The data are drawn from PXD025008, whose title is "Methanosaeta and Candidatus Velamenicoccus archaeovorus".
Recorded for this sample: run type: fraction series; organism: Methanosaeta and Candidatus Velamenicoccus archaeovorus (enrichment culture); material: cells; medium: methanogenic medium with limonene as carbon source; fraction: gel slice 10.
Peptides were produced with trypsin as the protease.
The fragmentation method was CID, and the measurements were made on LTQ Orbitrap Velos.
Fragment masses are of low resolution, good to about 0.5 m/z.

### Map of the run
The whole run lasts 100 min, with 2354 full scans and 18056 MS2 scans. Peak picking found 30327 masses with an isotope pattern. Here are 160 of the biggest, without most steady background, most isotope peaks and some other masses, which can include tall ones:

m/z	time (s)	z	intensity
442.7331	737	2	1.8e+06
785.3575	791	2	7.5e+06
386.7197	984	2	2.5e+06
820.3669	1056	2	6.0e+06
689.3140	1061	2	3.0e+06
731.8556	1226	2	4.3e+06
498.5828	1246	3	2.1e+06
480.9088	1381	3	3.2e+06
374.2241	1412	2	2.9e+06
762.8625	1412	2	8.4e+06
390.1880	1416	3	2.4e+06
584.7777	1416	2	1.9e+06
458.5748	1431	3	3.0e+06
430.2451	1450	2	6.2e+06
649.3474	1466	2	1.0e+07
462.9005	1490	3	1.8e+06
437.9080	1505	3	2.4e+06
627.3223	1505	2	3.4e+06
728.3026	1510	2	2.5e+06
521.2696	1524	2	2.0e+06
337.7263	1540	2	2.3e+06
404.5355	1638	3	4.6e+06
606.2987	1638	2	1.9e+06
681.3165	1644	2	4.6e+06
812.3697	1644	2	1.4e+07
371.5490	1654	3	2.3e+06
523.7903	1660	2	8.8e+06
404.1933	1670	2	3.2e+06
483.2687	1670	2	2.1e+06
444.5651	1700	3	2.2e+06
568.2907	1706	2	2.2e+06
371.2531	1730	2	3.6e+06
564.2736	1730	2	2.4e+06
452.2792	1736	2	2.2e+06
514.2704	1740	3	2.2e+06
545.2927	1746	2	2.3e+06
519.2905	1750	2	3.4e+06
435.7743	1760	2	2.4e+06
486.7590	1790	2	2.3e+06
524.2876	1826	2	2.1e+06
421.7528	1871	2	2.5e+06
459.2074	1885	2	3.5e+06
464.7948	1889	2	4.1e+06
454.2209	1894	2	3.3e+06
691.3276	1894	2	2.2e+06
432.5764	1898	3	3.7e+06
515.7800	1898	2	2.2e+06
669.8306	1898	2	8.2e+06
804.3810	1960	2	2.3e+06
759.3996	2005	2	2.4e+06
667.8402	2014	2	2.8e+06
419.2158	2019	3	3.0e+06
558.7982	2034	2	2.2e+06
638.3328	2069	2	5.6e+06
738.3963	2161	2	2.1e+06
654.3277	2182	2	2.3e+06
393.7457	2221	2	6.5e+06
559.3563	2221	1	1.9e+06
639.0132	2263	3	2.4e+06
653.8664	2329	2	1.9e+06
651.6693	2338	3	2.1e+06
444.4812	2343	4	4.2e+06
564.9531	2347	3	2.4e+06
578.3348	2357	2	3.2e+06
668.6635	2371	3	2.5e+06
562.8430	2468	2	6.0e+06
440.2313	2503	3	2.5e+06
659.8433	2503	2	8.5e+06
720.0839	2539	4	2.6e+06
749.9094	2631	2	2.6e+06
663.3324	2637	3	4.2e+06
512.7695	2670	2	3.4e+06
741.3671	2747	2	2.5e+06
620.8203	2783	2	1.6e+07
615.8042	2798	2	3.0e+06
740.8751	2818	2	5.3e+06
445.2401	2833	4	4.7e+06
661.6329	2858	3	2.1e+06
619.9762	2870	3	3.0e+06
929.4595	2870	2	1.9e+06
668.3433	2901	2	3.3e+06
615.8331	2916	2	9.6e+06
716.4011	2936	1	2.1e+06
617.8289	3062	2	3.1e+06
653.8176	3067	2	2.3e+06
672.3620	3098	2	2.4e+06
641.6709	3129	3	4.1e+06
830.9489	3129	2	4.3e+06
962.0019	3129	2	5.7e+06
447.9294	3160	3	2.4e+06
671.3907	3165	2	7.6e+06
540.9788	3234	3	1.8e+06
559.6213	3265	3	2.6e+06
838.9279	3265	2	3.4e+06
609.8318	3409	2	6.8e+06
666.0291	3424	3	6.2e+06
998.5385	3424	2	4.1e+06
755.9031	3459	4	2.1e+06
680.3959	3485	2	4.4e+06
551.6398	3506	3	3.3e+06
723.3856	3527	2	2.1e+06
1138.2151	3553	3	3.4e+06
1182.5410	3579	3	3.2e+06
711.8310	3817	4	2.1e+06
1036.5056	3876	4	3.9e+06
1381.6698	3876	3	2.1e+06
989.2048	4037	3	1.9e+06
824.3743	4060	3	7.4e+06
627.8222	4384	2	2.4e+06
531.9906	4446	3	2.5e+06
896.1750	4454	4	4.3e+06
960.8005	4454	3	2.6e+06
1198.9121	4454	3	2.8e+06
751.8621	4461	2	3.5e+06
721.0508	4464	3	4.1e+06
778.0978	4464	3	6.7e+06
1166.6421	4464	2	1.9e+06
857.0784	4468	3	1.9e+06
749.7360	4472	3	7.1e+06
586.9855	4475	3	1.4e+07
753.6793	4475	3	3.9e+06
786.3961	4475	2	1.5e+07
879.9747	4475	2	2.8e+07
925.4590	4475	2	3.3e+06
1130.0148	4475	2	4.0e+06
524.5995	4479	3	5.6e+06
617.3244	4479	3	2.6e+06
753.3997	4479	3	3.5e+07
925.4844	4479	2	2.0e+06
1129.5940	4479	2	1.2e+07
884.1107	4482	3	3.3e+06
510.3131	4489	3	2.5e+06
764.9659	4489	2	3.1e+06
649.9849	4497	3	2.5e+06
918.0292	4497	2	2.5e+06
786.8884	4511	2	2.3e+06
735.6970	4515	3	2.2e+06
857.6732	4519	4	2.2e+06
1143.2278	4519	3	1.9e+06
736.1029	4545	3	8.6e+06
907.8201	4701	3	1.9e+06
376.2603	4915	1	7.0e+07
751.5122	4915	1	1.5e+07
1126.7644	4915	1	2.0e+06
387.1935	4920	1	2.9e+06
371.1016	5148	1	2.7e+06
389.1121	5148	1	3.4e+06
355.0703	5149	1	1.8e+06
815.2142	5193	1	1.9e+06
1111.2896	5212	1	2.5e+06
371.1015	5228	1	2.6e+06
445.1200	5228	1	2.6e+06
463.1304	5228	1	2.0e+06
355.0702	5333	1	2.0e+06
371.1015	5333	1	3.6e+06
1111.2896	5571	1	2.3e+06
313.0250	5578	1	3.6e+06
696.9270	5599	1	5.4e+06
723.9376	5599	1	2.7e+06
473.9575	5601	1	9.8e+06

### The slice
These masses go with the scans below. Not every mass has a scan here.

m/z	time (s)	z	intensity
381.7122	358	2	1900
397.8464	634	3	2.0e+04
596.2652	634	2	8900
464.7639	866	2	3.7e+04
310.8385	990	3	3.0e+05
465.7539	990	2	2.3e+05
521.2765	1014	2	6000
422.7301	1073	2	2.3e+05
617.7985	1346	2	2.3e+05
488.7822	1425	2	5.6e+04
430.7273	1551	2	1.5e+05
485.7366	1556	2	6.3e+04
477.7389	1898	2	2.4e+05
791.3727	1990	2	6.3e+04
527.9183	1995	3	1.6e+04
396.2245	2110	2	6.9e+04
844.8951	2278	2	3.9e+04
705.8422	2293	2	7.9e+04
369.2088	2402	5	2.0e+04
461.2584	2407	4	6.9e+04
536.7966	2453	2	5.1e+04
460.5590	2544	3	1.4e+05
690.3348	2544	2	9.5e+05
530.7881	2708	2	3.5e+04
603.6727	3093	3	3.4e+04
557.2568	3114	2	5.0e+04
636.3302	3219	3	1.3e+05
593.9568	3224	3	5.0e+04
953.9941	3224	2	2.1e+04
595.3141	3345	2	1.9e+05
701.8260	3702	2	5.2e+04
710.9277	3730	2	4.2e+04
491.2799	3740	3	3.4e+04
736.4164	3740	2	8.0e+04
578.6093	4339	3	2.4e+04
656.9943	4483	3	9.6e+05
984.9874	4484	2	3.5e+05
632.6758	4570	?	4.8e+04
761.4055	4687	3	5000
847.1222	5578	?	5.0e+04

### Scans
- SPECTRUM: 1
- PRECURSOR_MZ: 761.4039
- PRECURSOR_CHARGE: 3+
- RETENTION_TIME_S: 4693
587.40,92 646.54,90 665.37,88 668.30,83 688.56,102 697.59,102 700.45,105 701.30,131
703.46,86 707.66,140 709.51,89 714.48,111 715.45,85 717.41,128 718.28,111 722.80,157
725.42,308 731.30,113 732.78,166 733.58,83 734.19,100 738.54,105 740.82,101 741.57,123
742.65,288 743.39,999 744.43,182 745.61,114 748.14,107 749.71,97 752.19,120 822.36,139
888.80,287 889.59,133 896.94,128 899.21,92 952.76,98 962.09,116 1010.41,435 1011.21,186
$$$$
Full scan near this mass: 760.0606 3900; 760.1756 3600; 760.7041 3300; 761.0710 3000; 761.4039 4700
Rank 1: LQMAMAIEGTVAIGSVAYSLQK isolated at M+1
Match probability: 30%
Interpreted peaks: 709.51 [y6+] | 697.59 [y14++] | 665.37 [b13++]

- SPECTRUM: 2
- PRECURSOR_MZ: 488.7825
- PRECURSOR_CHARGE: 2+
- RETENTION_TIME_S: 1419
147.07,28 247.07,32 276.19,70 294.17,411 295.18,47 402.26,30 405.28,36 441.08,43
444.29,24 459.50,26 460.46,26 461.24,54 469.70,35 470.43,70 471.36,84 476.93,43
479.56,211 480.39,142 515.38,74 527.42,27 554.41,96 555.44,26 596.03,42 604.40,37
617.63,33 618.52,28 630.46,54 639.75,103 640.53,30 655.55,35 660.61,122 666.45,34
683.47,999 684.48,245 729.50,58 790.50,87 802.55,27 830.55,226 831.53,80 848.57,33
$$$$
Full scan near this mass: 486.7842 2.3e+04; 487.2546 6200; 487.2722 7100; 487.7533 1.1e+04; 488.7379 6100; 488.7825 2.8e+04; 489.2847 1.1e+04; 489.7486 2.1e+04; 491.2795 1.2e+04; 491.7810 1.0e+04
Rank 1: RVNALEFK
Match probability: 95%
Interpreted peaks: 147.07 [y1+] | 294.17 [y2+] | 554.41 [b5+] | 683.47 [b6+] | 830.55 [b7+] | 276.19 [y2-H2O+] | 405.28 [y3-H2O+] | 666.45 [b6-NH3+] | 479.56 [precursor-H2O++] | 555.44 [b5+ iso1] | 684.48 [b6+ iso1] | 831.53 [b7+ iso1]

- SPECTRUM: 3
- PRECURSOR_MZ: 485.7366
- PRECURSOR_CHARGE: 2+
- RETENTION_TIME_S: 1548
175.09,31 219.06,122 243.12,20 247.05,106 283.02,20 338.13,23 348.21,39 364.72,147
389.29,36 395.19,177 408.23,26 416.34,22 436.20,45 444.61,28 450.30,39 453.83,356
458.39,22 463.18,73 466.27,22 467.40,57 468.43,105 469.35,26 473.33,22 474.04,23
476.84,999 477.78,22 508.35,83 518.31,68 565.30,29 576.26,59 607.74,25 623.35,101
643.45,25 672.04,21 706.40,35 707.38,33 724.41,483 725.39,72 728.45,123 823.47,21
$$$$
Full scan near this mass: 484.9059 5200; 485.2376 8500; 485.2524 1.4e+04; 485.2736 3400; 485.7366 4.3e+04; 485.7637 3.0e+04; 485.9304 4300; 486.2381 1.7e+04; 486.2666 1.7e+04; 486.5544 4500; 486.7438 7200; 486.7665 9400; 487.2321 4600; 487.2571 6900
Rank 1: M(+15.99)VTDIGYR
Match probability: 99%
Interpreted peaks: 175.09 [y1+] | 338.13 [y2+] | 395.19 [y3+] | 508.35 [y4+] | 623.35 [y5+] | 724.41 [y6+] | 823.47 [y7+] | 247.05 [b2+] | 348.21 [b3+] | 463.18 [b4+] | 576.26 [b5+] | 706.40 [y6-H2O+] | 219.06 [a2+] | 476.84 [precursor-H2O++] | 725.39 [y6+ iso1]

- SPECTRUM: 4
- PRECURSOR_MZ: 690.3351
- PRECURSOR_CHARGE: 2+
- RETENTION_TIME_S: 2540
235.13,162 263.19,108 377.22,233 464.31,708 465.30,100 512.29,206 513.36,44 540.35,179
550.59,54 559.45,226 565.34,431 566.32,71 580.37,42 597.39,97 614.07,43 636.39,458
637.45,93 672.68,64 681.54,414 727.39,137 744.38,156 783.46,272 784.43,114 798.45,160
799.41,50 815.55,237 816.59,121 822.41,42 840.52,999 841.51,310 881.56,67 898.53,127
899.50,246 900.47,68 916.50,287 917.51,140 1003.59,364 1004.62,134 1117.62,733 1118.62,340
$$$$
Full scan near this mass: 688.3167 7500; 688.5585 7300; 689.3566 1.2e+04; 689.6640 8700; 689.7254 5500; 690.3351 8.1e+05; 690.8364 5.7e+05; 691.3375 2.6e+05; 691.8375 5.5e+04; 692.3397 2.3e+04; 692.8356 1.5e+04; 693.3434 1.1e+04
Rank 1: YVNYGFATPGYK
Match probability: 99%
Interpreted peaks: 464.31 [y4+] | 565.34 [y5+] | 636.39 [y6+] | 783.46 [y7+] | 840.52 [y8+] | 1003.59 [y9+] | 1117.62 [y10+] | 559.45 [y10++] | 263.19 [b2+] | 377.22 [b3+] | 540.35 [b4+] | 597.39 [b5+] | 744.38 [b6+] | 815.55 [b7+] | 916.50 [b8+] | 822.41 [y8-H2O+] | 580.37 [b5-NH3+] | 727.39 [b6-NH3+] | 798.45 [b7-NH3+] | 898.53 [b8-H2O+] | 899.50 [b8-NH3+] | 235.13 [a2+] | 512.29 [a4+] | 681.54 [precursor-H2O++] | 465.30 [y4+ iso1] | 566.32 [y5+ iso1] | 637.45 [y6+ iso1] | 784.43 [y7+ iso1] | 799.41 [b7-NH3+ iso1] | 816.59 [b7+ iso1] | 841.51 [y8+ iso1] | 900.47 [b8-NH3+ iso1] | 917.51 [b8+ iso1] | 1004.62 [y9+ iso1] | 1118.62 [y10+ iso1]

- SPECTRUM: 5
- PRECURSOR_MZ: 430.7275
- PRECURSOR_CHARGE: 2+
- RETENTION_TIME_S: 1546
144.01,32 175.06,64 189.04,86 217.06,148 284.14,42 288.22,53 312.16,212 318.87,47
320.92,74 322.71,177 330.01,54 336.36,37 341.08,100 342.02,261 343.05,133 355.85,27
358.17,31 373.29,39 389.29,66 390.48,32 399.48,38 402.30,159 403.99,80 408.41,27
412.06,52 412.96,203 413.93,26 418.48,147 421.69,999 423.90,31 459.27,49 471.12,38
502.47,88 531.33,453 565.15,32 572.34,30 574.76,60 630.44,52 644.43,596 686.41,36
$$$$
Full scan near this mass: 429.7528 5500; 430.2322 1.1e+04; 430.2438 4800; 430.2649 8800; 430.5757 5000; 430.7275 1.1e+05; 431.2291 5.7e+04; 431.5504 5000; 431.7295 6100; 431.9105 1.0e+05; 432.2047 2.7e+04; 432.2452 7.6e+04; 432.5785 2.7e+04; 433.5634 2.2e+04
Rank 1: DTLENIR
Match probability: 95%
Interpreted peaks: 175.06 [y1+] | 288.22 [y2+] | 402.30 [y3+] | 531.33 [y4+] | 644.43 [y5+] | 322.71 [y5++] | 373.29 [y6++] | 217.06 [b2+] | 459.27 [b4+] | 686.41 [b6+] | 312.16 [b3-H2O+] | 189.04 [a2+] | 421.69 [precursor-H2O++]

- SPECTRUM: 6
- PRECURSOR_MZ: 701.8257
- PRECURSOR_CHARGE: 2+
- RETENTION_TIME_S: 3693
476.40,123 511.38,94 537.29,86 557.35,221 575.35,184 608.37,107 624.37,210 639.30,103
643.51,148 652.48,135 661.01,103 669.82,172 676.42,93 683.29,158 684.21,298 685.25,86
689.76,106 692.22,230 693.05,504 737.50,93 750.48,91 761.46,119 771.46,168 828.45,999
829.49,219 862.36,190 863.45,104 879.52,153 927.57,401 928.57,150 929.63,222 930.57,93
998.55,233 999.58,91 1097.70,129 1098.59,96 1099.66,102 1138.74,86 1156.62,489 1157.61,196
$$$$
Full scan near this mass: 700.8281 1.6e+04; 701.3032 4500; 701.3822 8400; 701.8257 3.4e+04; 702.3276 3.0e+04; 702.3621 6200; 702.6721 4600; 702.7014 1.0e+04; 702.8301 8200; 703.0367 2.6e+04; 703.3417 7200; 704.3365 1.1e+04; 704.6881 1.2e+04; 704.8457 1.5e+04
Rank 1: VM(+15.99)GTAVGFSFFSH
Match probability: 99%
Interpreted peaks: 537.29 [y4+] | 624.37 [y5+] | 771.46 [y6+] | 828.45 [y7+] | 927.57 [y8+] | 998.55 [y9+] | 1099.66 [y10+] | 1156.62 [y11+] | 652.48 [y12++] | 476.40 [b5+] | 575.35 [b6+] | 557.35 [b6-H2O+] | 761.46 [b8-H2O+] | 693.05 [precursor-H2O++] | 829.49 [y7+ iso1] | 928.57 [y8+ iso1] | 999.58 [y9+ iso1] | 1157.61 [y11+ iso1]

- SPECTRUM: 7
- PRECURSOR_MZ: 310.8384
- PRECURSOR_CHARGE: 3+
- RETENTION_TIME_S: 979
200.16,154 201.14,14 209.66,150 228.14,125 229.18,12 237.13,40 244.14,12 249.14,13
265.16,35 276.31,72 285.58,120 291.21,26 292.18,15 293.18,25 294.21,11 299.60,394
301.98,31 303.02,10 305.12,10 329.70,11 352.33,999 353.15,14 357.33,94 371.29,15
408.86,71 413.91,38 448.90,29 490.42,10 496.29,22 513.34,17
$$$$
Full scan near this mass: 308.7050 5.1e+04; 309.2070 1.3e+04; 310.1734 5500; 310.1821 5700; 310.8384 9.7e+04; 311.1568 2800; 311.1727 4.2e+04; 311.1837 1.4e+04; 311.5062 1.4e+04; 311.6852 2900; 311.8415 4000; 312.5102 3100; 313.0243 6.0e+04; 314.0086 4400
Rank 1: NIGLDDKR
Match probability: 95%
Interpreted peaks: 209.66 [y3++] | 352.33 [y6++] | 408.86 [y7++] | 228.14 [b2+] | 496.29 [b5-NH3+]

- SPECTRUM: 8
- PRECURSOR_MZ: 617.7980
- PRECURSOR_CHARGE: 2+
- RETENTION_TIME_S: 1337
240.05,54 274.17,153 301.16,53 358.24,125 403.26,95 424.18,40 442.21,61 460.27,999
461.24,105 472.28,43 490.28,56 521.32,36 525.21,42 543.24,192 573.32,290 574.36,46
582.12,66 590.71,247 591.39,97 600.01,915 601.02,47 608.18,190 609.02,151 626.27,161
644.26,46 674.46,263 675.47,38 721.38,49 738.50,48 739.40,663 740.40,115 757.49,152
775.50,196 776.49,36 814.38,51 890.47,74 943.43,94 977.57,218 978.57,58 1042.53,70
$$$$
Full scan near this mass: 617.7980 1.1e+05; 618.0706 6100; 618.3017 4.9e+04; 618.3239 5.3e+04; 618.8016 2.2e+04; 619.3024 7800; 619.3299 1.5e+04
Rank 1: EQSDTTIGEVR
Match probability: 99%
Interpreted peaks: 274.17 [y2+] | 403.26 [y3+] | 460.27 [y4+] | 573.32 [y5+] | 674.46 [y6+] | 775.50 [y7+] | 890.47 [y8+] | 977.57 [y9+] | 757.49 [y7-H2O+] | 240.05 [b2-H2O+] | 442.21 [b4-H2O+] | 543.24 [b5-H2O+] | 644.26 [b6-H2O+] | 814.38 [b8-H2O+] | 943.43 [b9-H2O+] | 1042.53 [b10-H2O+] | 461.24 [y4+ iso1] | 574.36 [y5+ iso1] | 675.47 [y6+ iso1] | 776.49 [y7+ iso1] | 978.57 [y9+ iso1]

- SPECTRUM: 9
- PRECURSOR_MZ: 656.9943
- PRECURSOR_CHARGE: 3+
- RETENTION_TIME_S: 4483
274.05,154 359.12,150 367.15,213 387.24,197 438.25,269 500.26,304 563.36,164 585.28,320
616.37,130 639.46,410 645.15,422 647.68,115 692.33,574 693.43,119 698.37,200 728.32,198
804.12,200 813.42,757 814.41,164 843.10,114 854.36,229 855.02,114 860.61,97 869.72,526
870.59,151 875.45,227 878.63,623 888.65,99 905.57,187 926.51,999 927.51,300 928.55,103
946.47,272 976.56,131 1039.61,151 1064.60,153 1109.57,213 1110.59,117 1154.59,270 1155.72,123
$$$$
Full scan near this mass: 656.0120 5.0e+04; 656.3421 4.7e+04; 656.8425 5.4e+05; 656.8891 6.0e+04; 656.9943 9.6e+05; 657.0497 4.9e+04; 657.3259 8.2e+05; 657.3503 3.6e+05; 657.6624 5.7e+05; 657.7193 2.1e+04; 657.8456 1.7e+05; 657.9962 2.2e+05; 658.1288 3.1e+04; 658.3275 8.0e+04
Rank 1: NVASMITYLANVEEATSR
Match probability: 90%
Interpreted peaks: 563.36 [y5+] | 692.33 [y6+] | 905.57 [y8+] | 976.56 [y9+] | 843.10 [y15++] | 878.63 [y16++] | 616.37 [b6+] | 1064.60 [b10+] | 639.46 [b12++] | 804.12 [b15++] | 854.36 [b16++] | 869.72 [y16-H2O++] | 693.43 [y6+ iso1]

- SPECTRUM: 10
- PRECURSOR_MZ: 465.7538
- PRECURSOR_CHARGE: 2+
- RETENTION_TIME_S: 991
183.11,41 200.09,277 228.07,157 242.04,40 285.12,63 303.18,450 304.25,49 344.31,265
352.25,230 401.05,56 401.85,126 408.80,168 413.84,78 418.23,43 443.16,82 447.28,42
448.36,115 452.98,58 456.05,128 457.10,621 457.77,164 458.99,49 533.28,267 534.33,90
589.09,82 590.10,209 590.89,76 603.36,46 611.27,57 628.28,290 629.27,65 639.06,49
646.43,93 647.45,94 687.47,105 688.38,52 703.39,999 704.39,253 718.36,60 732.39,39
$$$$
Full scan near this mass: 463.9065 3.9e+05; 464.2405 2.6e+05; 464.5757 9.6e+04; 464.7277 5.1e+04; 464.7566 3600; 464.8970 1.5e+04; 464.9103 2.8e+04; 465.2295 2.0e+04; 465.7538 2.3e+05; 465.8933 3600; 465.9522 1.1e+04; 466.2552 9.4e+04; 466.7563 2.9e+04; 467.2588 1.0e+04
Same neutral mass as scan 7, at another charge and at about the same time. Shared peaks include scan 7's b2+, y6++ and y7++.
Rank 1: NIGLDDKR
Match probability: 99%
Interpreted peaks: 303.18 [y2+] | 418.23 [y3+] | 533.28 [y4+] | 646.43 [y5+] | 703.39 [y6+] | 352.25 [y6++] | 408.80 [y7++] | 228.07 [b2+] | 285.12 [b3+] | 628.28 [b6+] | 611.27 [b6-NH3+] | 200.09 [a2+] | 457.10 [precursor-H2O++] | 534.33 [y4+ iso1] | 704.39 [y6+ iso1]

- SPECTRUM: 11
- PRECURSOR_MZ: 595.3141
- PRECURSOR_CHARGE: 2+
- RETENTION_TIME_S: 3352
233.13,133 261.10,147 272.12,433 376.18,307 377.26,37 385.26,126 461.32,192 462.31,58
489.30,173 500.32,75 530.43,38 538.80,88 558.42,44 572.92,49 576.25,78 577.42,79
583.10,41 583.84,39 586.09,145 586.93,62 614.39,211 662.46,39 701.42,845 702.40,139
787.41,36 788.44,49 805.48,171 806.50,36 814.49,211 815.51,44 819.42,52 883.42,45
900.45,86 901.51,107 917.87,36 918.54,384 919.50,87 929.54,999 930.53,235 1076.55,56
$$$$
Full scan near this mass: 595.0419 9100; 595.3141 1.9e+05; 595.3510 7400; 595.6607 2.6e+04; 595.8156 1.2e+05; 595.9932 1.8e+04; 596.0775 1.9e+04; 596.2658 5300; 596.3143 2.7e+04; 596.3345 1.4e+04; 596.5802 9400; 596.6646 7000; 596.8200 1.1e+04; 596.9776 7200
Rank 1: IFDISNDIPR
Match probability: 99%
Interpreted peaks: 272.12 [y2+] | 385.26 [y3+] | 500.32 [y4+] | 614.39 [y5+] | 701.42 [y6+] | 814.49 [y7+] | 929.54 [y8+] | 1076.55 [y9+] | 538.80 [y9++] | 261.10 [b2+] | 376.18 [b3+] | 489.30 [b4+] | 576.25 [b5+] | 805.48 [b7+] | 918.54 [b8+] | 558.42 [b5-H2O+] | 787.41 [b7-H2O+] | 788.44 [b7-NH3+] | 900.45 [b8-H2O+] | 901.51 [b8-NH3+] | 233.13 [a2+] | 461.32 [a4+] | 662.46 [a6+] | 377.26 [b3+ iso1] | 702.40 [y6+ iso1] | 806.50 [b7+ iso1] | 815.51 [y7+ iso1] | 919.50 [b8+ iso1] | 930.53 [y8+ iso1]

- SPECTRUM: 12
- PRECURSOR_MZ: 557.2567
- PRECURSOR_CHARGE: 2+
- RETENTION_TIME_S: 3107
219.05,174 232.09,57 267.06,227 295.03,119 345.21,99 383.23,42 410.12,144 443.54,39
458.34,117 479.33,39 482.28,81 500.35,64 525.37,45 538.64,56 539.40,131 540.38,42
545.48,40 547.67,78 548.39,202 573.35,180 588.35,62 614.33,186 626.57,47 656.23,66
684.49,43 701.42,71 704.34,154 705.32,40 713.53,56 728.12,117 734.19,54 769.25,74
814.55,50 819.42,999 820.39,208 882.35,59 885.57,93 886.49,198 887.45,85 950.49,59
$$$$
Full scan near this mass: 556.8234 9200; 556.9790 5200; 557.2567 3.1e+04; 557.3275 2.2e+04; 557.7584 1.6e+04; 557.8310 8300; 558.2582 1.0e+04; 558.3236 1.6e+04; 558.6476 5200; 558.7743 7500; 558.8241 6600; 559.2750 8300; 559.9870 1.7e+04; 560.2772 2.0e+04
Rank 1: YMDMDIIGR
Match probability: 99%
Interpreted peaks: 232.09 [y2+] | 345.21 [y3+] | 458.34 [y4+] | 573.35 [y5+] | 704.34 [y6+] | 819.42 [y7+] | 950.49 [y8+] | 295.03 [b2+] | 410.12 [b3+] | 656.23 [b5+] | 769.25 [b6+] | 882.35 [b7+] | 267.06 [a2+] | 548.39 [precursor-H2O++] | 705.32 [y6+ iso1] | 820.39 [y7+ iso1]

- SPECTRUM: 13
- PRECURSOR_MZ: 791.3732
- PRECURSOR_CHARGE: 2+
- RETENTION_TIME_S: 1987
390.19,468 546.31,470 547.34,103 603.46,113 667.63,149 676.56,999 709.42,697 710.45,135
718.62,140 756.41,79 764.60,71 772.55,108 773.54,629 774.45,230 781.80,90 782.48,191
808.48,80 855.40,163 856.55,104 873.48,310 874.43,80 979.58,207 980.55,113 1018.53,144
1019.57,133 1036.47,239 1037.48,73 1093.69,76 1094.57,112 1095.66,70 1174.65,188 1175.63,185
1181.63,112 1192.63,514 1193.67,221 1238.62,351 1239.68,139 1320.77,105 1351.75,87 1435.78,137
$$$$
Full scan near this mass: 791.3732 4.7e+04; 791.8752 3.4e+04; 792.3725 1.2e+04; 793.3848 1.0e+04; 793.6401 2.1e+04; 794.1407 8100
Rank 1: TELGSDGNVYGVKDQ
Match probability: 99%
Interpreted peaks: 390.19 [y3+] | 546.31 [y5+] | 709.42 [y6+] | 808.48 [y7+] | 979.58 [y9+] | 1094.57 [y10+] | 1181.63 [y11+] | 1238.62 [y12+] | 1351.75 [y13+] | 676.56 [y13++] | 603.46 [b6+] | 873.48 [b9+] | 1036.47 [b10+] | 1093.69 [b11+] | 1192.63 [b12+] | 1320.77 [b13+] | 1435.78 [b14+] | 718.62 [b14++] | 667.63 [y13-H2O++] | 756.41 [b8-H2O+] | 855.40 [b9-H2O+] | 1018.53 [b10-H2O+] | 1174.65 [b12-H2O+] | 782.48 [precursor-H2O++] | 547.34 [y5+ iso1] | 710.45 [y6+ iso1] | 856.55 [b9-H2O+ iso1] | 874.43 [b9+ iso1] | 980.55 [y9+ iso1] | 1037.48 [b10+ iso1] | 1095.66 [y10+ iso1] | 1193.67 [b12+ iso1] | 1239.68 [y12+ iso1]

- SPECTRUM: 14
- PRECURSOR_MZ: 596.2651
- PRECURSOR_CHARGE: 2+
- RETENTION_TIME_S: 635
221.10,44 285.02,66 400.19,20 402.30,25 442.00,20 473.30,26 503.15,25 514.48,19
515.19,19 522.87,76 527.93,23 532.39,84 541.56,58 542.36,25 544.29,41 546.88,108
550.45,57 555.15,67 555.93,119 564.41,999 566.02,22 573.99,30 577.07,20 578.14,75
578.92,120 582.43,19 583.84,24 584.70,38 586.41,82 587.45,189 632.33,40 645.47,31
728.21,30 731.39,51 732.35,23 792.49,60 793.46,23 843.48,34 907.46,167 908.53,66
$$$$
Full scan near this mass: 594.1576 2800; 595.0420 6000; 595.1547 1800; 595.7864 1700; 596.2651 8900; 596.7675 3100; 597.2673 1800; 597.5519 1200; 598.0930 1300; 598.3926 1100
Rank 1: M(+15.99)HDM(+15.99)TAANLR
Match probability: 99%
Interpreted peaks: 402.30 [y3+] | 473.30 [y4+] | 544.29 [y5+] | 645.47 [y6+] | 792.49 [y7+] | 907.46 [y8+] | 522.87 [y9++] | 285.02 [b2+] | 400.19 [b3+] | 546.88 [b4+] | 587.45 [precursor-H2O++] | 793.46 [y7+ iso1] | 908.53 [y8+ iso1]

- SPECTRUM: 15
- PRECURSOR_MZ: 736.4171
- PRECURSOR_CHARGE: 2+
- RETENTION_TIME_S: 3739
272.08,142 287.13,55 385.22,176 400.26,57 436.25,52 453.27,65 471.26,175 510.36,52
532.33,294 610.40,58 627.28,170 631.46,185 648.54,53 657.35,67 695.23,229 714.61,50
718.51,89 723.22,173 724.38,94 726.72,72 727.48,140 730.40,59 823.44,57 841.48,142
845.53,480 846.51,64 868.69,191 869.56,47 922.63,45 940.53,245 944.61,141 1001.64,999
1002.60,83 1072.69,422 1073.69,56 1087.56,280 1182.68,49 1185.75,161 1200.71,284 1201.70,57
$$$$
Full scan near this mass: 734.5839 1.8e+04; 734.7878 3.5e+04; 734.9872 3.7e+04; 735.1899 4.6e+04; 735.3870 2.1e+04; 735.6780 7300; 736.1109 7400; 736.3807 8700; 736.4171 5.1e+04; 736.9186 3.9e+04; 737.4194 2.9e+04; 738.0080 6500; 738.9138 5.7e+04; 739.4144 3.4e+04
Rank 1: TGQLAGVDVVFLPR
Match probability: 99%
Interpreted peaks: 272.08 [y2+] | 385.22 [y3+] | 532.33 [y4+] | 631.46 [y5+] | 730.40 [y6+] | 845.53 [y7+] | 944.61 [y8+] | 1001.64 [y9+] | 1072.69 [y10+] | 1185.75 [y11+] | 657.35 [y12++] | 287.13 [b3+] | 400.26 [b4+] | 471.26 [b5+] | 627.28 [b7+] | 841.48 [b9+] | 940.53 [b10+] | 1087.56 [b11+] | 1200.71 [b12+] | 648.54 [y12-H2O++] | 453.27 [b5-H2O+] | 510.36 [b6-H2O+] | 610.40 [b7-NH3+] | 823.44 [b9-H2O+] | 922.63 [b10-H2O+] | 1182.68 [b12-H2O+] | 727.48 [precursor-H2O++] | 846.51 [y7+ iso1] | 1002.60 [y9+ iso1] | 1073.69 [y10+ iso1] | 1201.70 [b12+ iso1]

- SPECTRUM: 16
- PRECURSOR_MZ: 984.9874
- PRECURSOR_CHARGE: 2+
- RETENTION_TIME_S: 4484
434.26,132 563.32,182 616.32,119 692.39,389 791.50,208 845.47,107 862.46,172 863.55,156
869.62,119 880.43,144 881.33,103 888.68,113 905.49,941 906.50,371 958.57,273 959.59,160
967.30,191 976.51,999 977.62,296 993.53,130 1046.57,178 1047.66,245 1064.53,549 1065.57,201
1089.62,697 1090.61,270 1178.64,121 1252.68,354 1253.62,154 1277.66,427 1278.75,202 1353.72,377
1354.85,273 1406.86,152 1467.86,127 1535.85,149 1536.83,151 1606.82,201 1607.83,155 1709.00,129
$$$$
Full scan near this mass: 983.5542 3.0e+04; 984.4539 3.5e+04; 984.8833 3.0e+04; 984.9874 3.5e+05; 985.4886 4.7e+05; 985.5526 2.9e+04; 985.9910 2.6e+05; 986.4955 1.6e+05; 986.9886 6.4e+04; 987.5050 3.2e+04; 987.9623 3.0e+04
The same neutral mass as scan 9, in a different charge state and at about the same time. The peaks in common include that scan's b6+, b10+, y5+, y6+, y8+ and y9+.
Rank 1: NVASMITYLANVEEATSR
Match probability: 99%
Interpreted peaks: 434.26 [y4+] | 563.32 [y5+] | 692.39 [y6+] | 791.50 [y7+] | 905.49 [y8+] | 976.51 [y9+] | 1089.62 [y10+] | 1252.68 [y11+] | 1353.72 [y12+] | 616.32 [b6+] | 880.43 [b8+] | 993.53 [b9+] | 1064.53 [b10+] | 1178.64 [b11+] | 1277.66 [b12+] | 1406.86 [b13+] | 1535.85 [b14+] | 1606.82 [b15+] | 958.57 [y9-H2O+] | 869.62 [y16-H2O++] | 862.46 [b8-H2O+] | 1046.57 [b10-H2O+] | 1047.66 [b10-NH3+] | 881.33 [b8+ iso1] | 906.50 [y8+ iso1] | 959.59 [y9-H2O+ iso1] | 977.62 [y9+ iso1] | 1065.57 [b10+ iso1] | 1090.61 [y10+ iso1] | 1253.62 [y11+ iso1] | 1278.75 [b12+ iso1] | 1354.85 [y12+ iso1] | 1536.83 [b14+ iso1] | 1607.83 [b15+ iso1]

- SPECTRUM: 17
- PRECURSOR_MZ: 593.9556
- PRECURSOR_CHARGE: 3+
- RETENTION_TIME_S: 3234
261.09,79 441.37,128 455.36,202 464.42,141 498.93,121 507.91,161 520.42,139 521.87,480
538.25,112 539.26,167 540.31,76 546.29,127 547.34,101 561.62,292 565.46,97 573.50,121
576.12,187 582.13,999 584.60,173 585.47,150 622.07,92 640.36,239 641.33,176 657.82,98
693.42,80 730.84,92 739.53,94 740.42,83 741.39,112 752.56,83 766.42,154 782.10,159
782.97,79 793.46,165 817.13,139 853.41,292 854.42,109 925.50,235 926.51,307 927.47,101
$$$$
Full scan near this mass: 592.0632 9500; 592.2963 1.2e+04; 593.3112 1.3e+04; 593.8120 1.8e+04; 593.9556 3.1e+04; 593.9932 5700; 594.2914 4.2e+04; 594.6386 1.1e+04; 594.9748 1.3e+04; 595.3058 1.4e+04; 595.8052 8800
Rank 1: ERPSIGTWSDIDFEK
Match probability: 99%
Interpreted peaks: 538.25 [y4+] | 766.42 [y6+] | 853.41 [y7+] | 520.42 [y8++] | 640.36 [b6+] | 741.39 [b7+] | 464.42 [b8++] | 507.91 [b9++] | 622.07 [b11++] | 455.36 [b8-H2O++] | 498.93 [b9-H2O++] | 565.46 [b10++ or b5-H2O+] | 854.42 [y7+ iso1]

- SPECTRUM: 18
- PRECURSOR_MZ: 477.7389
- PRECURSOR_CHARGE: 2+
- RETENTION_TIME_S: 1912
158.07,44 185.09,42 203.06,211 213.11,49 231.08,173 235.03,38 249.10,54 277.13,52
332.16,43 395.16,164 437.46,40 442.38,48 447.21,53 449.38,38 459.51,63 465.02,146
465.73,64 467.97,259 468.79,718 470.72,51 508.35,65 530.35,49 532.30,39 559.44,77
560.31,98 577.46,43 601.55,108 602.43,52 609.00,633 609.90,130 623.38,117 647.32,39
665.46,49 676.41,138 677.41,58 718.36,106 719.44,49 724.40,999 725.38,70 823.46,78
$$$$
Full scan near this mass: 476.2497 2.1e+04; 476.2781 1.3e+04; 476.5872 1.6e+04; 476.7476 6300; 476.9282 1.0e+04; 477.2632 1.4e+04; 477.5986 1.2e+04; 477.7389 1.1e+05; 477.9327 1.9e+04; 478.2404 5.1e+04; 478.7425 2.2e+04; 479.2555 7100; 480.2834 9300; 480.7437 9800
Against scan 3, this peptide measures about 16.00 Da lighter. Shared peaks include that scan's y3+, y4+, y5+, y6+ and y7+. Shifted by that mass: that scan's b2+ to 231.08, b3+ to 332.16, b4+ to 447.21, b5+ to 560.31.
Rank 1: MVTDIGYR
Match probability: 99%
Interpreted peaks: 395.16 [y3+] | 508.35 [y4+] | 623.38 [y5+] | 724.40 [y6+] | 823.46 [y7+] | 231.08 [b2+] | 332.16 [b3+] | 447.21 [b4+] | 560.31 [b5+] | 158.07 [y1-NH3+] | 213.11 [b2-H2O+] | 203.06 [a2+] | 532.30 [a5+] | 468.79 [precursor-H2O++] | 725.38 [y6+ iso1]

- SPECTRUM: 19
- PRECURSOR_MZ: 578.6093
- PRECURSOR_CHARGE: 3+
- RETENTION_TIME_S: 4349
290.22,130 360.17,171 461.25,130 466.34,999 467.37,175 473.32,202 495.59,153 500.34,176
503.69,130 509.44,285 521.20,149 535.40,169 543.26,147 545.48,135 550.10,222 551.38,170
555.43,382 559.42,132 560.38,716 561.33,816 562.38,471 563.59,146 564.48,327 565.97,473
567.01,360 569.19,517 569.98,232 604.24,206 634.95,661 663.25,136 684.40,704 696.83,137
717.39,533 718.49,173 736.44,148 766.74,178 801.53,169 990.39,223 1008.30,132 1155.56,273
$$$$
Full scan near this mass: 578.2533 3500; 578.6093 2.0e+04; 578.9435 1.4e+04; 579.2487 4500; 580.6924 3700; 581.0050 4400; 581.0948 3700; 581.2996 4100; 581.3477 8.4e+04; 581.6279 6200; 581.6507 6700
Rank 1: WSAMQIGM(+15.99)SFIGAYR
Match probability: 90%
Interpreted peaks: 466.34 [y4+] | 290.22 [y5++] | 509.44 [y9++] | 565.97 [y10++] | 604.24 [b5+] | 717.39 [b6+] | 461.25 [b8++] | 1008.30 [b9+] | 1155.56 [b10+] | 634.95 [b11++] | 663.25 [b12++] | 561.33 [y5-H2O+] | 500.34 [y9-H2O++] | 990.39 [b9-H2O+] | 569.19 [b10-H2O++] | 467.37 [y4+ iso1] | 718.49 [b6+ iso1]

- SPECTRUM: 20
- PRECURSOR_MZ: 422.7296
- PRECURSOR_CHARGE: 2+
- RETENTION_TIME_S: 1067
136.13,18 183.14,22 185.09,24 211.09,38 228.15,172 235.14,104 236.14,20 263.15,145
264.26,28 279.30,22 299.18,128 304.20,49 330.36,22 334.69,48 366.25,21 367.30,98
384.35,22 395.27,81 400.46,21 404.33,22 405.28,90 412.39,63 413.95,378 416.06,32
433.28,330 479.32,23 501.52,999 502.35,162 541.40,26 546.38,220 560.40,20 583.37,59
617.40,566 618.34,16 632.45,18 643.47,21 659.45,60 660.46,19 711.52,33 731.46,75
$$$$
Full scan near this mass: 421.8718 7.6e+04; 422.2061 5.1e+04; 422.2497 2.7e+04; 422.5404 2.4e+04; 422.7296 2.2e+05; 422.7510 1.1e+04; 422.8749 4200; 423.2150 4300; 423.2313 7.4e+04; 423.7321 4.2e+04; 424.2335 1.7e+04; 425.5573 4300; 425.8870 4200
Rank 1: LNAIEER
Match probability: 95%
Interpreted peaks: 304.20 [y2+] | 433.28 [y3+] | 546.38 [y4+] | 617.40 [y5+] | 731.46 [y6+] | 366.25 [y6++] | 228.15 [b2+] | 299.18 [b3+] | 412.39 [b4+] | 541.40 [b5+] | 211.09 [b2-NH3+] | 395.27 [b4-NH3+] | 384.35 [a4+] | 413.95 [precursor-H2O++] | 618.34 [y5+ iso1]

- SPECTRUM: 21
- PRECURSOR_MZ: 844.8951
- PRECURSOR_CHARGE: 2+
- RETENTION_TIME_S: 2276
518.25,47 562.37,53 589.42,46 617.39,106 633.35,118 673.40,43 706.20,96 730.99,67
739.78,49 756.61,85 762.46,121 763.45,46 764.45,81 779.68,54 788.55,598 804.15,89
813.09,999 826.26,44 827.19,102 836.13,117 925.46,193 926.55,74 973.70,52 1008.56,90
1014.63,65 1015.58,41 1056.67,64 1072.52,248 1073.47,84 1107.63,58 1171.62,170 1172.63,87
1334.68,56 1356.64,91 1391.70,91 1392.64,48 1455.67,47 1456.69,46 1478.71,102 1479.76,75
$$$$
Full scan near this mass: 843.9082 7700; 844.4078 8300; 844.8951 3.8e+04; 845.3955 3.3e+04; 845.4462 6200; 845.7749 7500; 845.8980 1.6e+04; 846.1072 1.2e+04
Rank 1: LPSGYVM(+15.99)YEANDVSK
Match probability: 99%
Interpreted peaks: 562.37 [y5+] | 633.35 [y6+] | 762.46 [y7+] | 925.46 [y8+] | 1072.52 [y9+] | 1171.62 [y10+] | 1334.68 [y11+] | 1391.70 [y12+] | 1478.71 [y13+] | 788.55 [y14++] | 518.25 [b5+] | 617.39 [b6+] | 764.45 [b7+] | 1056.67 [b9+] | 1356.64 [b12+] | 1455.67 [b13+] | 730.99 [y13-H2O++] | 589.42 [a6+] | 836.13 [precursor-H2O++] | 763.45 [y7+ iso1] | 926.55 [y8+ iso1] | 1073.47 [y9+ iso1] | 1172.63 [y10+ iso1] | 1392.64 [y12+ iso1] | 1456.69 [b13+ iso1] | 1479.76 [y13+ iso1]

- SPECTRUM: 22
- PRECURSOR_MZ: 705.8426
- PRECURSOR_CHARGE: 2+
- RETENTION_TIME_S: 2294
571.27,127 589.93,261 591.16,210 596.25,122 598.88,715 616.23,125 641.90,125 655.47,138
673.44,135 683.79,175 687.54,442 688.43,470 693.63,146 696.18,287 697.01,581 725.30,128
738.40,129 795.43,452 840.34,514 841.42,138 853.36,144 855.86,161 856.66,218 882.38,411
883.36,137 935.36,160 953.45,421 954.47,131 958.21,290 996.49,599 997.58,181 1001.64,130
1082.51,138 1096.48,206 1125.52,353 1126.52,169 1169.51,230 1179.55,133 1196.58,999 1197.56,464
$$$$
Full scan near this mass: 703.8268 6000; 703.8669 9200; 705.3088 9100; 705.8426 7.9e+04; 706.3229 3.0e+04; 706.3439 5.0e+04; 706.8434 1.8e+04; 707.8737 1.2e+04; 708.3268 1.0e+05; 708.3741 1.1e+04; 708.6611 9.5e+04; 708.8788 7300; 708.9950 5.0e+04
Rank 1: TLAENSGFDTIDK
Match probability: 99%
Interpreted peaks: 738.40 [y6+] | 795.43 [y7+] | 882.38 [y8+] | 996.49 [y9+] | 1125.52 [y10+] | 1196.58 [y11+] | 598.88 [y11++] | 655.47 [y12++] | 616.23 [b6+] | 673.44 [b7+] | 935.36 [b9+] | 1179.55 [y11-NH3+] | 697.01 [precursor-H2O++] | 883.36 [y8+ iso1] | 997.58 [y9+ iso1] | 1126.52 [y10+ iso1] | 1197.56 [y11+ iso1]

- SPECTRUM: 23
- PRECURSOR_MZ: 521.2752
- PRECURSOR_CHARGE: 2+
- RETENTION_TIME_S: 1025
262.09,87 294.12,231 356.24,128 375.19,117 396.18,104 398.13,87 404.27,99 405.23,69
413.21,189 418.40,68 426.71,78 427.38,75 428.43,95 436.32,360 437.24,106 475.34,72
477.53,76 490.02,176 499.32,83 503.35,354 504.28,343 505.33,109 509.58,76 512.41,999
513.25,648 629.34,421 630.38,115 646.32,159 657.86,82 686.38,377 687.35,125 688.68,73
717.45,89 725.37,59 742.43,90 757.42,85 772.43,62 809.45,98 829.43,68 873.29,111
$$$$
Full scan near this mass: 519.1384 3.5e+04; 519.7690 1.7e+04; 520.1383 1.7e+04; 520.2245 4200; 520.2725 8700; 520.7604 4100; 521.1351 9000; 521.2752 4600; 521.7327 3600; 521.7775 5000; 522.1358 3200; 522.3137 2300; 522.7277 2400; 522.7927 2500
Rank 1: GLNAGPGAATGR
Match probability: 95%
Interpreted peaks: 404.27 [y4+] | 475.34 [y5+] | 629.34 [y7+] | 686.38 [y8+] | 757.42 [y9+] | 436.32 [y10++] | 356.24 [b4+] | 413.21 [b5+] | 427.38 [y10-H2O++] | 396.18 [b5-NH3+] | 512.41 [precursor-H2O++] | 630.38 [y7+ iso1] | 687.35 [y8+ iso1]

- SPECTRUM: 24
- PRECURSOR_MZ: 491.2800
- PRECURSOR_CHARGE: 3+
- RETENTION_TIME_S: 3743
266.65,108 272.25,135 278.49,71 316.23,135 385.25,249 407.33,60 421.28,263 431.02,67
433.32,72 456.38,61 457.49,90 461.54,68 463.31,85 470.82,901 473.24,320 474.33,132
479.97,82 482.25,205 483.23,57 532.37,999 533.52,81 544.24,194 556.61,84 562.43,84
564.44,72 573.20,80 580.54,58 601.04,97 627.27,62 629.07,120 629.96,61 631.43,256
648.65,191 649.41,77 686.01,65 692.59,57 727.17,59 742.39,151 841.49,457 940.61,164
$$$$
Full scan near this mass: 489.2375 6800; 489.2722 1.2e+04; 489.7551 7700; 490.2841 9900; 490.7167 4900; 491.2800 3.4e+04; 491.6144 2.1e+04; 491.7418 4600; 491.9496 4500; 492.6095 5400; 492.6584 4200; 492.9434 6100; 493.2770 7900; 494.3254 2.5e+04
The same neutral mass as scan 15, at another charge and at about the same time. The peaks in common include scan 15's b7+, b9+, b10+, y2+, y3+, y4+ and y5+.
Rank 1: TGQLAGVDVVFLPR
Match probability: 99%
Interpreted peaks: 272.25 [y2+] | 385.25 [y3+] | 532.37 [y4+] | 266.65 [y4++] | 631.43 [y5+] | 316.23 [y5++] | 473.24 [y8++] | 686.01 [y13++] | 627.27 [b7+] | 742.39 [b8+] | 841.49 [b9+] | 421.28 [b9++] | 940.61 [b10+] | 470.82 [b10++] | 544.24 [b11++] | 601.04 [b12++] | 533.52 [y4+ iso1]

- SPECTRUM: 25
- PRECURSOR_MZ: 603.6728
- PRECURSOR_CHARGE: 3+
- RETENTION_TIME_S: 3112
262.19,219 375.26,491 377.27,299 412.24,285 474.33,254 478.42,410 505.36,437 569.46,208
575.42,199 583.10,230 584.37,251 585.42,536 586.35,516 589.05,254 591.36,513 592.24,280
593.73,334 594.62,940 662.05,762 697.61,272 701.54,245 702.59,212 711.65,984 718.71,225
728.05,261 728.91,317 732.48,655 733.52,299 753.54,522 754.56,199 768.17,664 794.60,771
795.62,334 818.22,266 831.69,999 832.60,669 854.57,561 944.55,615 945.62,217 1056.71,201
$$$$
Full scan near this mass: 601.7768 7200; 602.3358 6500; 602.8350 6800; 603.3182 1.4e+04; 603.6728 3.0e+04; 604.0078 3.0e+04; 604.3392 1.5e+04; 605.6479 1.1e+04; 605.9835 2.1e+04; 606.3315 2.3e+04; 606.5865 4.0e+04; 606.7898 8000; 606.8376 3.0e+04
Rank 1: RTIVVGLDMAHEVLQK
Match probability: 99%
Interpreted peaks: 753.54 [y6+] | 377.27 [y6++] | 478.42 [y8++] | 569.46 [b5+] | 854.57 [b8+] | 1056.71 [b10+] | 662.05 [b12++] | 711.65 [b13++] | 768.17 [b14++] | 754.56 [y6+ iso1]

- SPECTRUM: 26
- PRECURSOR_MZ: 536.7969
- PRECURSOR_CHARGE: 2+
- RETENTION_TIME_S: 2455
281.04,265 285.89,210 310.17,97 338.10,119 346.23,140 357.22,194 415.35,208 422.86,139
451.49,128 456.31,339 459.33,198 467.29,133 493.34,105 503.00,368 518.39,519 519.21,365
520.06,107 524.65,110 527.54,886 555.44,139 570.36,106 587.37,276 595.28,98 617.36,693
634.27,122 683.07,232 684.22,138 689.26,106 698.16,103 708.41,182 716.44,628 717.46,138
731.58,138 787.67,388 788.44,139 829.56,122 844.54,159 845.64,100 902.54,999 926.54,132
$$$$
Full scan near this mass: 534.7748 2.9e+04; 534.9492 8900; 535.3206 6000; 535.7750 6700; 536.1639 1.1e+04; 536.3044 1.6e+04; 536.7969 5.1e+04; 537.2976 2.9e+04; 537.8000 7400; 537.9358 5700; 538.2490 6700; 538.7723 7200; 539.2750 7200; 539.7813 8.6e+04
Rank 1: AVDAVVEELK
Match probability: 99%
Interpreted peaks: 518.39 [y4+] | 617.36 [y5+] | 716.44 [y6+] | 787.67 [y7+] | 902.54 [y8+] | 357.22 [b4+] | 456.31 [b5+] | 555.44 [b6+] | 926.54 [b9+] | 527.54 [precursor-H2O++] | 717.46 [y6+ iso1]

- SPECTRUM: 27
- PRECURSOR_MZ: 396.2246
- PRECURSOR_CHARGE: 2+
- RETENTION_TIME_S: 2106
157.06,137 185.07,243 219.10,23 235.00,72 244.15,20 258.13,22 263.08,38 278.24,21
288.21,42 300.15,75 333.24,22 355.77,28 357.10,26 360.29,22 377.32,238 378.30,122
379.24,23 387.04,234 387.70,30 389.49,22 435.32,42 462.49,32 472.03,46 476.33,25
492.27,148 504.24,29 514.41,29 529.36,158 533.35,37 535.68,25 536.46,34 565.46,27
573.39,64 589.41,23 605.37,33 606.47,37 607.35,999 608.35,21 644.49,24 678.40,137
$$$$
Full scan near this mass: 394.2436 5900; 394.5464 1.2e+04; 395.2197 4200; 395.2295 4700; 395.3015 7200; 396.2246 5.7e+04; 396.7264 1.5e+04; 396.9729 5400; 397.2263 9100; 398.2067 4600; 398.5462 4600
Rank 1: LADGFIR
Match probability: 99%
Interpreted peaks: 288.21 [y2+] | 435.32 [y3+] | 492.27 [y4+] | 607.35 [y5+] | 678.40 [y6+] | 185.07 [b2+] | 300.15 [b3+] | 357.10 [b4+] | 504.24 [b5+] | 157.06 [a2+ or y1-H2O+] | 387.04 [precursor-H2O++] | 608.35 [y5+ iso1]

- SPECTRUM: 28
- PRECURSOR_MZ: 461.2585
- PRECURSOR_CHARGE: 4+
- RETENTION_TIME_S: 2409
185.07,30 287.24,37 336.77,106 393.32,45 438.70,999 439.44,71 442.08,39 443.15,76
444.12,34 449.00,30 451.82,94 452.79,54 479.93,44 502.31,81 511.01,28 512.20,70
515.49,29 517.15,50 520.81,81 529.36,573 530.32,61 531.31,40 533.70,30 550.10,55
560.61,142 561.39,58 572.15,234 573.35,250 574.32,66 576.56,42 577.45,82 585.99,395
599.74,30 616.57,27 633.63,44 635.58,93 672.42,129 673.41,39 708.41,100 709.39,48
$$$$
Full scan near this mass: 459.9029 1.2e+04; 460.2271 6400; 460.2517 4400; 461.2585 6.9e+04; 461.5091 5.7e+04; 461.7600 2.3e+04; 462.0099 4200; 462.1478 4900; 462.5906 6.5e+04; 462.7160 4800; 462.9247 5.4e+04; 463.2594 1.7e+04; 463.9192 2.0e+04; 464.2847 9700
Rank 1: KDIGDSKDVVIVAAHFK
Match probability: 99%
Interpreted peaks: 502.31 [y4+] | 573.35 [y5+] | 672.42 [y6+] | 336.77 [y6++] | 550.10 [y10++] | 438.70 [y12+++] | 572.15 [y16+++] | 479.93 [b9++] | 585.99 [b11++] | 635.58 [b12++] | 529.36 [b5+ or b10++] | 574.32 [y5+ iso1] | 673.41 [y6+ iso1]

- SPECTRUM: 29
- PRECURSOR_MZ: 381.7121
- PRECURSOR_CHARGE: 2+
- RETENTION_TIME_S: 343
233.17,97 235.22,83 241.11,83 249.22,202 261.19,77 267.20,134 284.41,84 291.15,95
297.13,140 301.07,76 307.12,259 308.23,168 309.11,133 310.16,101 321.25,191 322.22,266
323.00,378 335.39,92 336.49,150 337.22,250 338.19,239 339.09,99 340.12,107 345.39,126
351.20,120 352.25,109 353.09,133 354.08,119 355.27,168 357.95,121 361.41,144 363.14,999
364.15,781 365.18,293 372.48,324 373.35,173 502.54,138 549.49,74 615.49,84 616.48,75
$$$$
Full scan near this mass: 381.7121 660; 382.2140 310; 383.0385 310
Rank 1: M(+15.99)LAGINK
Match probability: 45%
Interpreted peaks: 615.49 [y6+] | 233.17 [a2+] | 372.48 [precursor-H2O++]

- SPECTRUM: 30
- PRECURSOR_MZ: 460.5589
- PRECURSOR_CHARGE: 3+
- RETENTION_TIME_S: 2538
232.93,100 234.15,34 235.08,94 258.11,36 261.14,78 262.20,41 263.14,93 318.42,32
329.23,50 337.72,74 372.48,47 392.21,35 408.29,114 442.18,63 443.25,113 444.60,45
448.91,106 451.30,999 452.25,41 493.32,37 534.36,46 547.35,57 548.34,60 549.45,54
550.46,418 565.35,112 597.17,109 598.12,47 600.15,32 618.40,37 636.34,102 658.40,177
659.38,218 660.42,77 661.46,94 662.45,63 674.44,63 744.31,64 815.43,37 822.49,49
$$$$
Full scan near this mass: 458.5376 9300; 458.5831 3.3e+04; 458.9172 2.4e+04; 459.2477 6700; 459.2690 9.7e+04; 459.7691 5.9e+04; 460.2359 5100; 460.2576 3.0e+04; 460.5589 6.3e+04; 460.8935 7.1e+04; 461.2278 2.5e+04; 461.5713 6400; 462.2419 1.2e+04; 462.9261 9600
Same neutral mass as scan 4, in a different charge state and at about the same time. The peaks in common include scan 4's b2+, b5+, b6+, b7+, y5+ and y6+.
Rank 1: YVNYGFATPGYK
Match probability: 90%
Interpreted peaks: 232.93 [y4++] | 565.35 [y5+] | 636.34 [y6+] | 392.21 [y7++] | 263.14 [b2+] | 597.17 [b5+] | 744.31 [b6+] | 815.43 [b7+] | 408.29 [b7++] | 547.35 [y5-H2O+] | 550.46 [y10-H2O++] | 235.08 [a2+] | 598.12 [b5+ iso1]

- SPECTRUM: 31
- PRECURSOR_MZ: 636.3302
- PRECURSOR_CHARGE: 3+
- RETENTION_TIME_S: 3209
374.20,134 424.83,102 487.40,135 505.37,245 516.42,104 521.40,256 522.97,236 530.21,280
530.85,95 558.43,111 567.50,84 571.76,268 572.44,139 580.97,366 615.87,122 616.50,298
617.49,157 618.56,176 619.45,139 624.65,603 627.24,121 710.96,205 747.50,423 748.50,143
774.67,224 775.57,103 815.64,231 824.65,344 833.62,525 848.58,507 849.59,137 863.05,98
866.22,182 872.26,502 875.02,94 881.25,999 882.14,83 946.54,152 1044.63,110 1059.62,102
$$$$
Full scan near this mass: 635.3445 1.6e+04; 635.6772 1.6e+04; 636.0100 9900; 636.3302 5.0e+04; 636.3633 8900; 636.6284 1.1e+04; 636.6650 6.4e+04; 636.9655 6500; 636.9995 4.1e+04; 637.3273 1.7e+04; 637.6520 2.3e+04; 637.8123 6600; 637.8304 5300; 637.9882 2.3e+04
Rank 1: GTGDKTTIGDLTMEQVLK
Match probability: 99%
Interpreted peaks: 487.40 [y4+] | 616.50 [y5+] | 747.50 [y6+] | 848.58 [y7+] | 424.83 [y7++] | 567.50 [y10++] | 875.02 [y16++] | 946.54 [b10+] | 1059.62 [b11+] | 580.97 [b12++] | 710.96 [b14++] | 824.65 [b16++] | 881.25 [b17++] | 866.22 [y16-H2O++] | 521.40 [b11-H2O++] | 815.64 [b16-H2O++] | 872.26 [b17-H2O++] | 617.49 [y5+ iso1] | 748.50 [y6+ iso1] | 849.59 [y7+ iso1]

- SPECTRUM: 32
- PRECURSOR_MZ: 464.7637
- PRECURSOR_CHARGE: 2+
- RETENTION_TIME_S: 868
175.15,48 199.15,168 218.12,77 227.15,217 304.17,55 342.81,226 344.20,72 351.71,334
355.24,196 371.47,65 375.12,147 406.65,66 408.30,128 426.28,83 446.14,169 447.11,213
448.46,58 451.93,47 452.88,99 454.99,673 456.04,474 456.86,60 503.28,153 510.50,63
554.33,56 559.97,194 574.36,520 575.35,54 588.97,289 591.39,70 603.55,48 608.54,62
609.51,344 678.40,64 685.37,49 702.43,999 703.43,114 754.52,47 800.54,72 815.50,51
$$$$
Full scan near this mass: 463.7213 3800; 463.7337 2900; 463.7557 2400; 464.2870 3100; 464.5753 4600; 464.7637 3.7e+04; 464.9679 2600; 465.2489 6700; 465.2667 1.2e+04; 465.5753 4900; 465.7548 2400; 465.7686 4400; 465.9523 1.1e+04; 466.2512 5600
Rank 1: ILQAQAER
Match probability: 99%
Interpreted peaks: 175.15 [y1+] | 304.17 [y2+] | 375.12 [y3+] | 503.28 [y4+] | 574.36 [y5+] | 702.43 [y6+] | 351.71 [y6++] | 815.50 [y7+] | 227.15 [b2+] | 355.24 [b3+] | 426.28 [b4+] | 554.33 [b5+] | 754.52 [b7+] | 685.37 [y6-NH3+] | 342.81 [y6-H2O++] | 199.15 [a2+] | 408.30 [b4-H2O+ or y7++] | 575.35 [y5+ iso1] | 703.43 [y6+ iso1]

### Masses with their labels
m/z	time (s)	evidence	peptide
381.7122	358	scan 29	M(+15.99)LAGINK (only a guess)
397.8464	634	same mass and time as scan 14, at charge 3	M(+15.99)HDM(+15.99)TAANLR
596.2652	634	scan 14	M(+15.99)HDM(+15.99)TAANLR
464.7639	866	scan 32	ILQAQAER
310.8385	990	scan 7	NIGLDDKR
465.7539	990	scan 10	NIGLDDKR
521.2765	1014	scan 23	GLNAGPGAATGR
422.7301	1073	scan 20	LNAIEER
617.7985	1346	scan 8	EQSDTTIGEVR
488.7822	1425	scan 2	RVNALEFK
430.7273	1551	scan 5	DTLENIR
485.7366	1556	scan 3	M(+15.99)VTDIGYR
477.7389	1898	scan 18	MVTDIGYR
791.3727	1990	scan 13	TELGSDGNVYGVKDQ
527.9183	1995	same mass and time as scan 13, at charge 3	TELGSDGNVYGVKDQ
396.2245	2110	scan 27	LADGFIR
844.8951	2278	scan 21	LPSGYVM(+15.99)YEANDVSK
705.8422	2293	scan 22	TLAENSGFDTIDK
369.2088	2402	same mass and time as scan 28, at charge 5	KDIGDSKDVVIVAAHFK
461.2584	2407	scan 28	KDIGDSKDVVIVAAHFK
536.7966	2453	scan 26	AVDAVVEELK
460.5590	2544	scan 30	YVNYGFATPGYK
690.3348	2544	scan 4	YVNYGFATPGYK
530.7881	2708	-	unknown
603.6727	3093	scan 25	RTIVVGLDMAHEVLQK
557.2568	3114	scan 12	YMDMDIIGR
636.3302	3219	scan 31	GTGDKTTIGDLTMEQVLK
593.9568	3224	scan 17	ERPSIGTWSDIDFEK
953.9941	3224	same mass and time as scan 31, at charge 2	GTGDKTTIGDLTMEQVLK
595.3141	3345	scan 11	IFDISNDIPR
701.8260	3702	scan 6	VM(+15.99)GTAVGFSFFSH
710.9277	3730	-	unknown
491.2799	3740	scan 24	TGQLAGVDVVFLPR
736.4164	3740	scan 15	TGQLAGVDVVFLPR
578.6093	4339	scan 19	WSAMQIGM(+15.99)SFIGAYR
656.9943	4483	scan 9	NVASMITYLANVEEATSR
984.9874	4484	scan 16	NVASMITYLANVEEATSR
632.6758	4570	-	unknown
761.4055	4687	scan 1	LQMAMAIEGTVAIGSVAYSLQK isolated at M+1 (only a guess)
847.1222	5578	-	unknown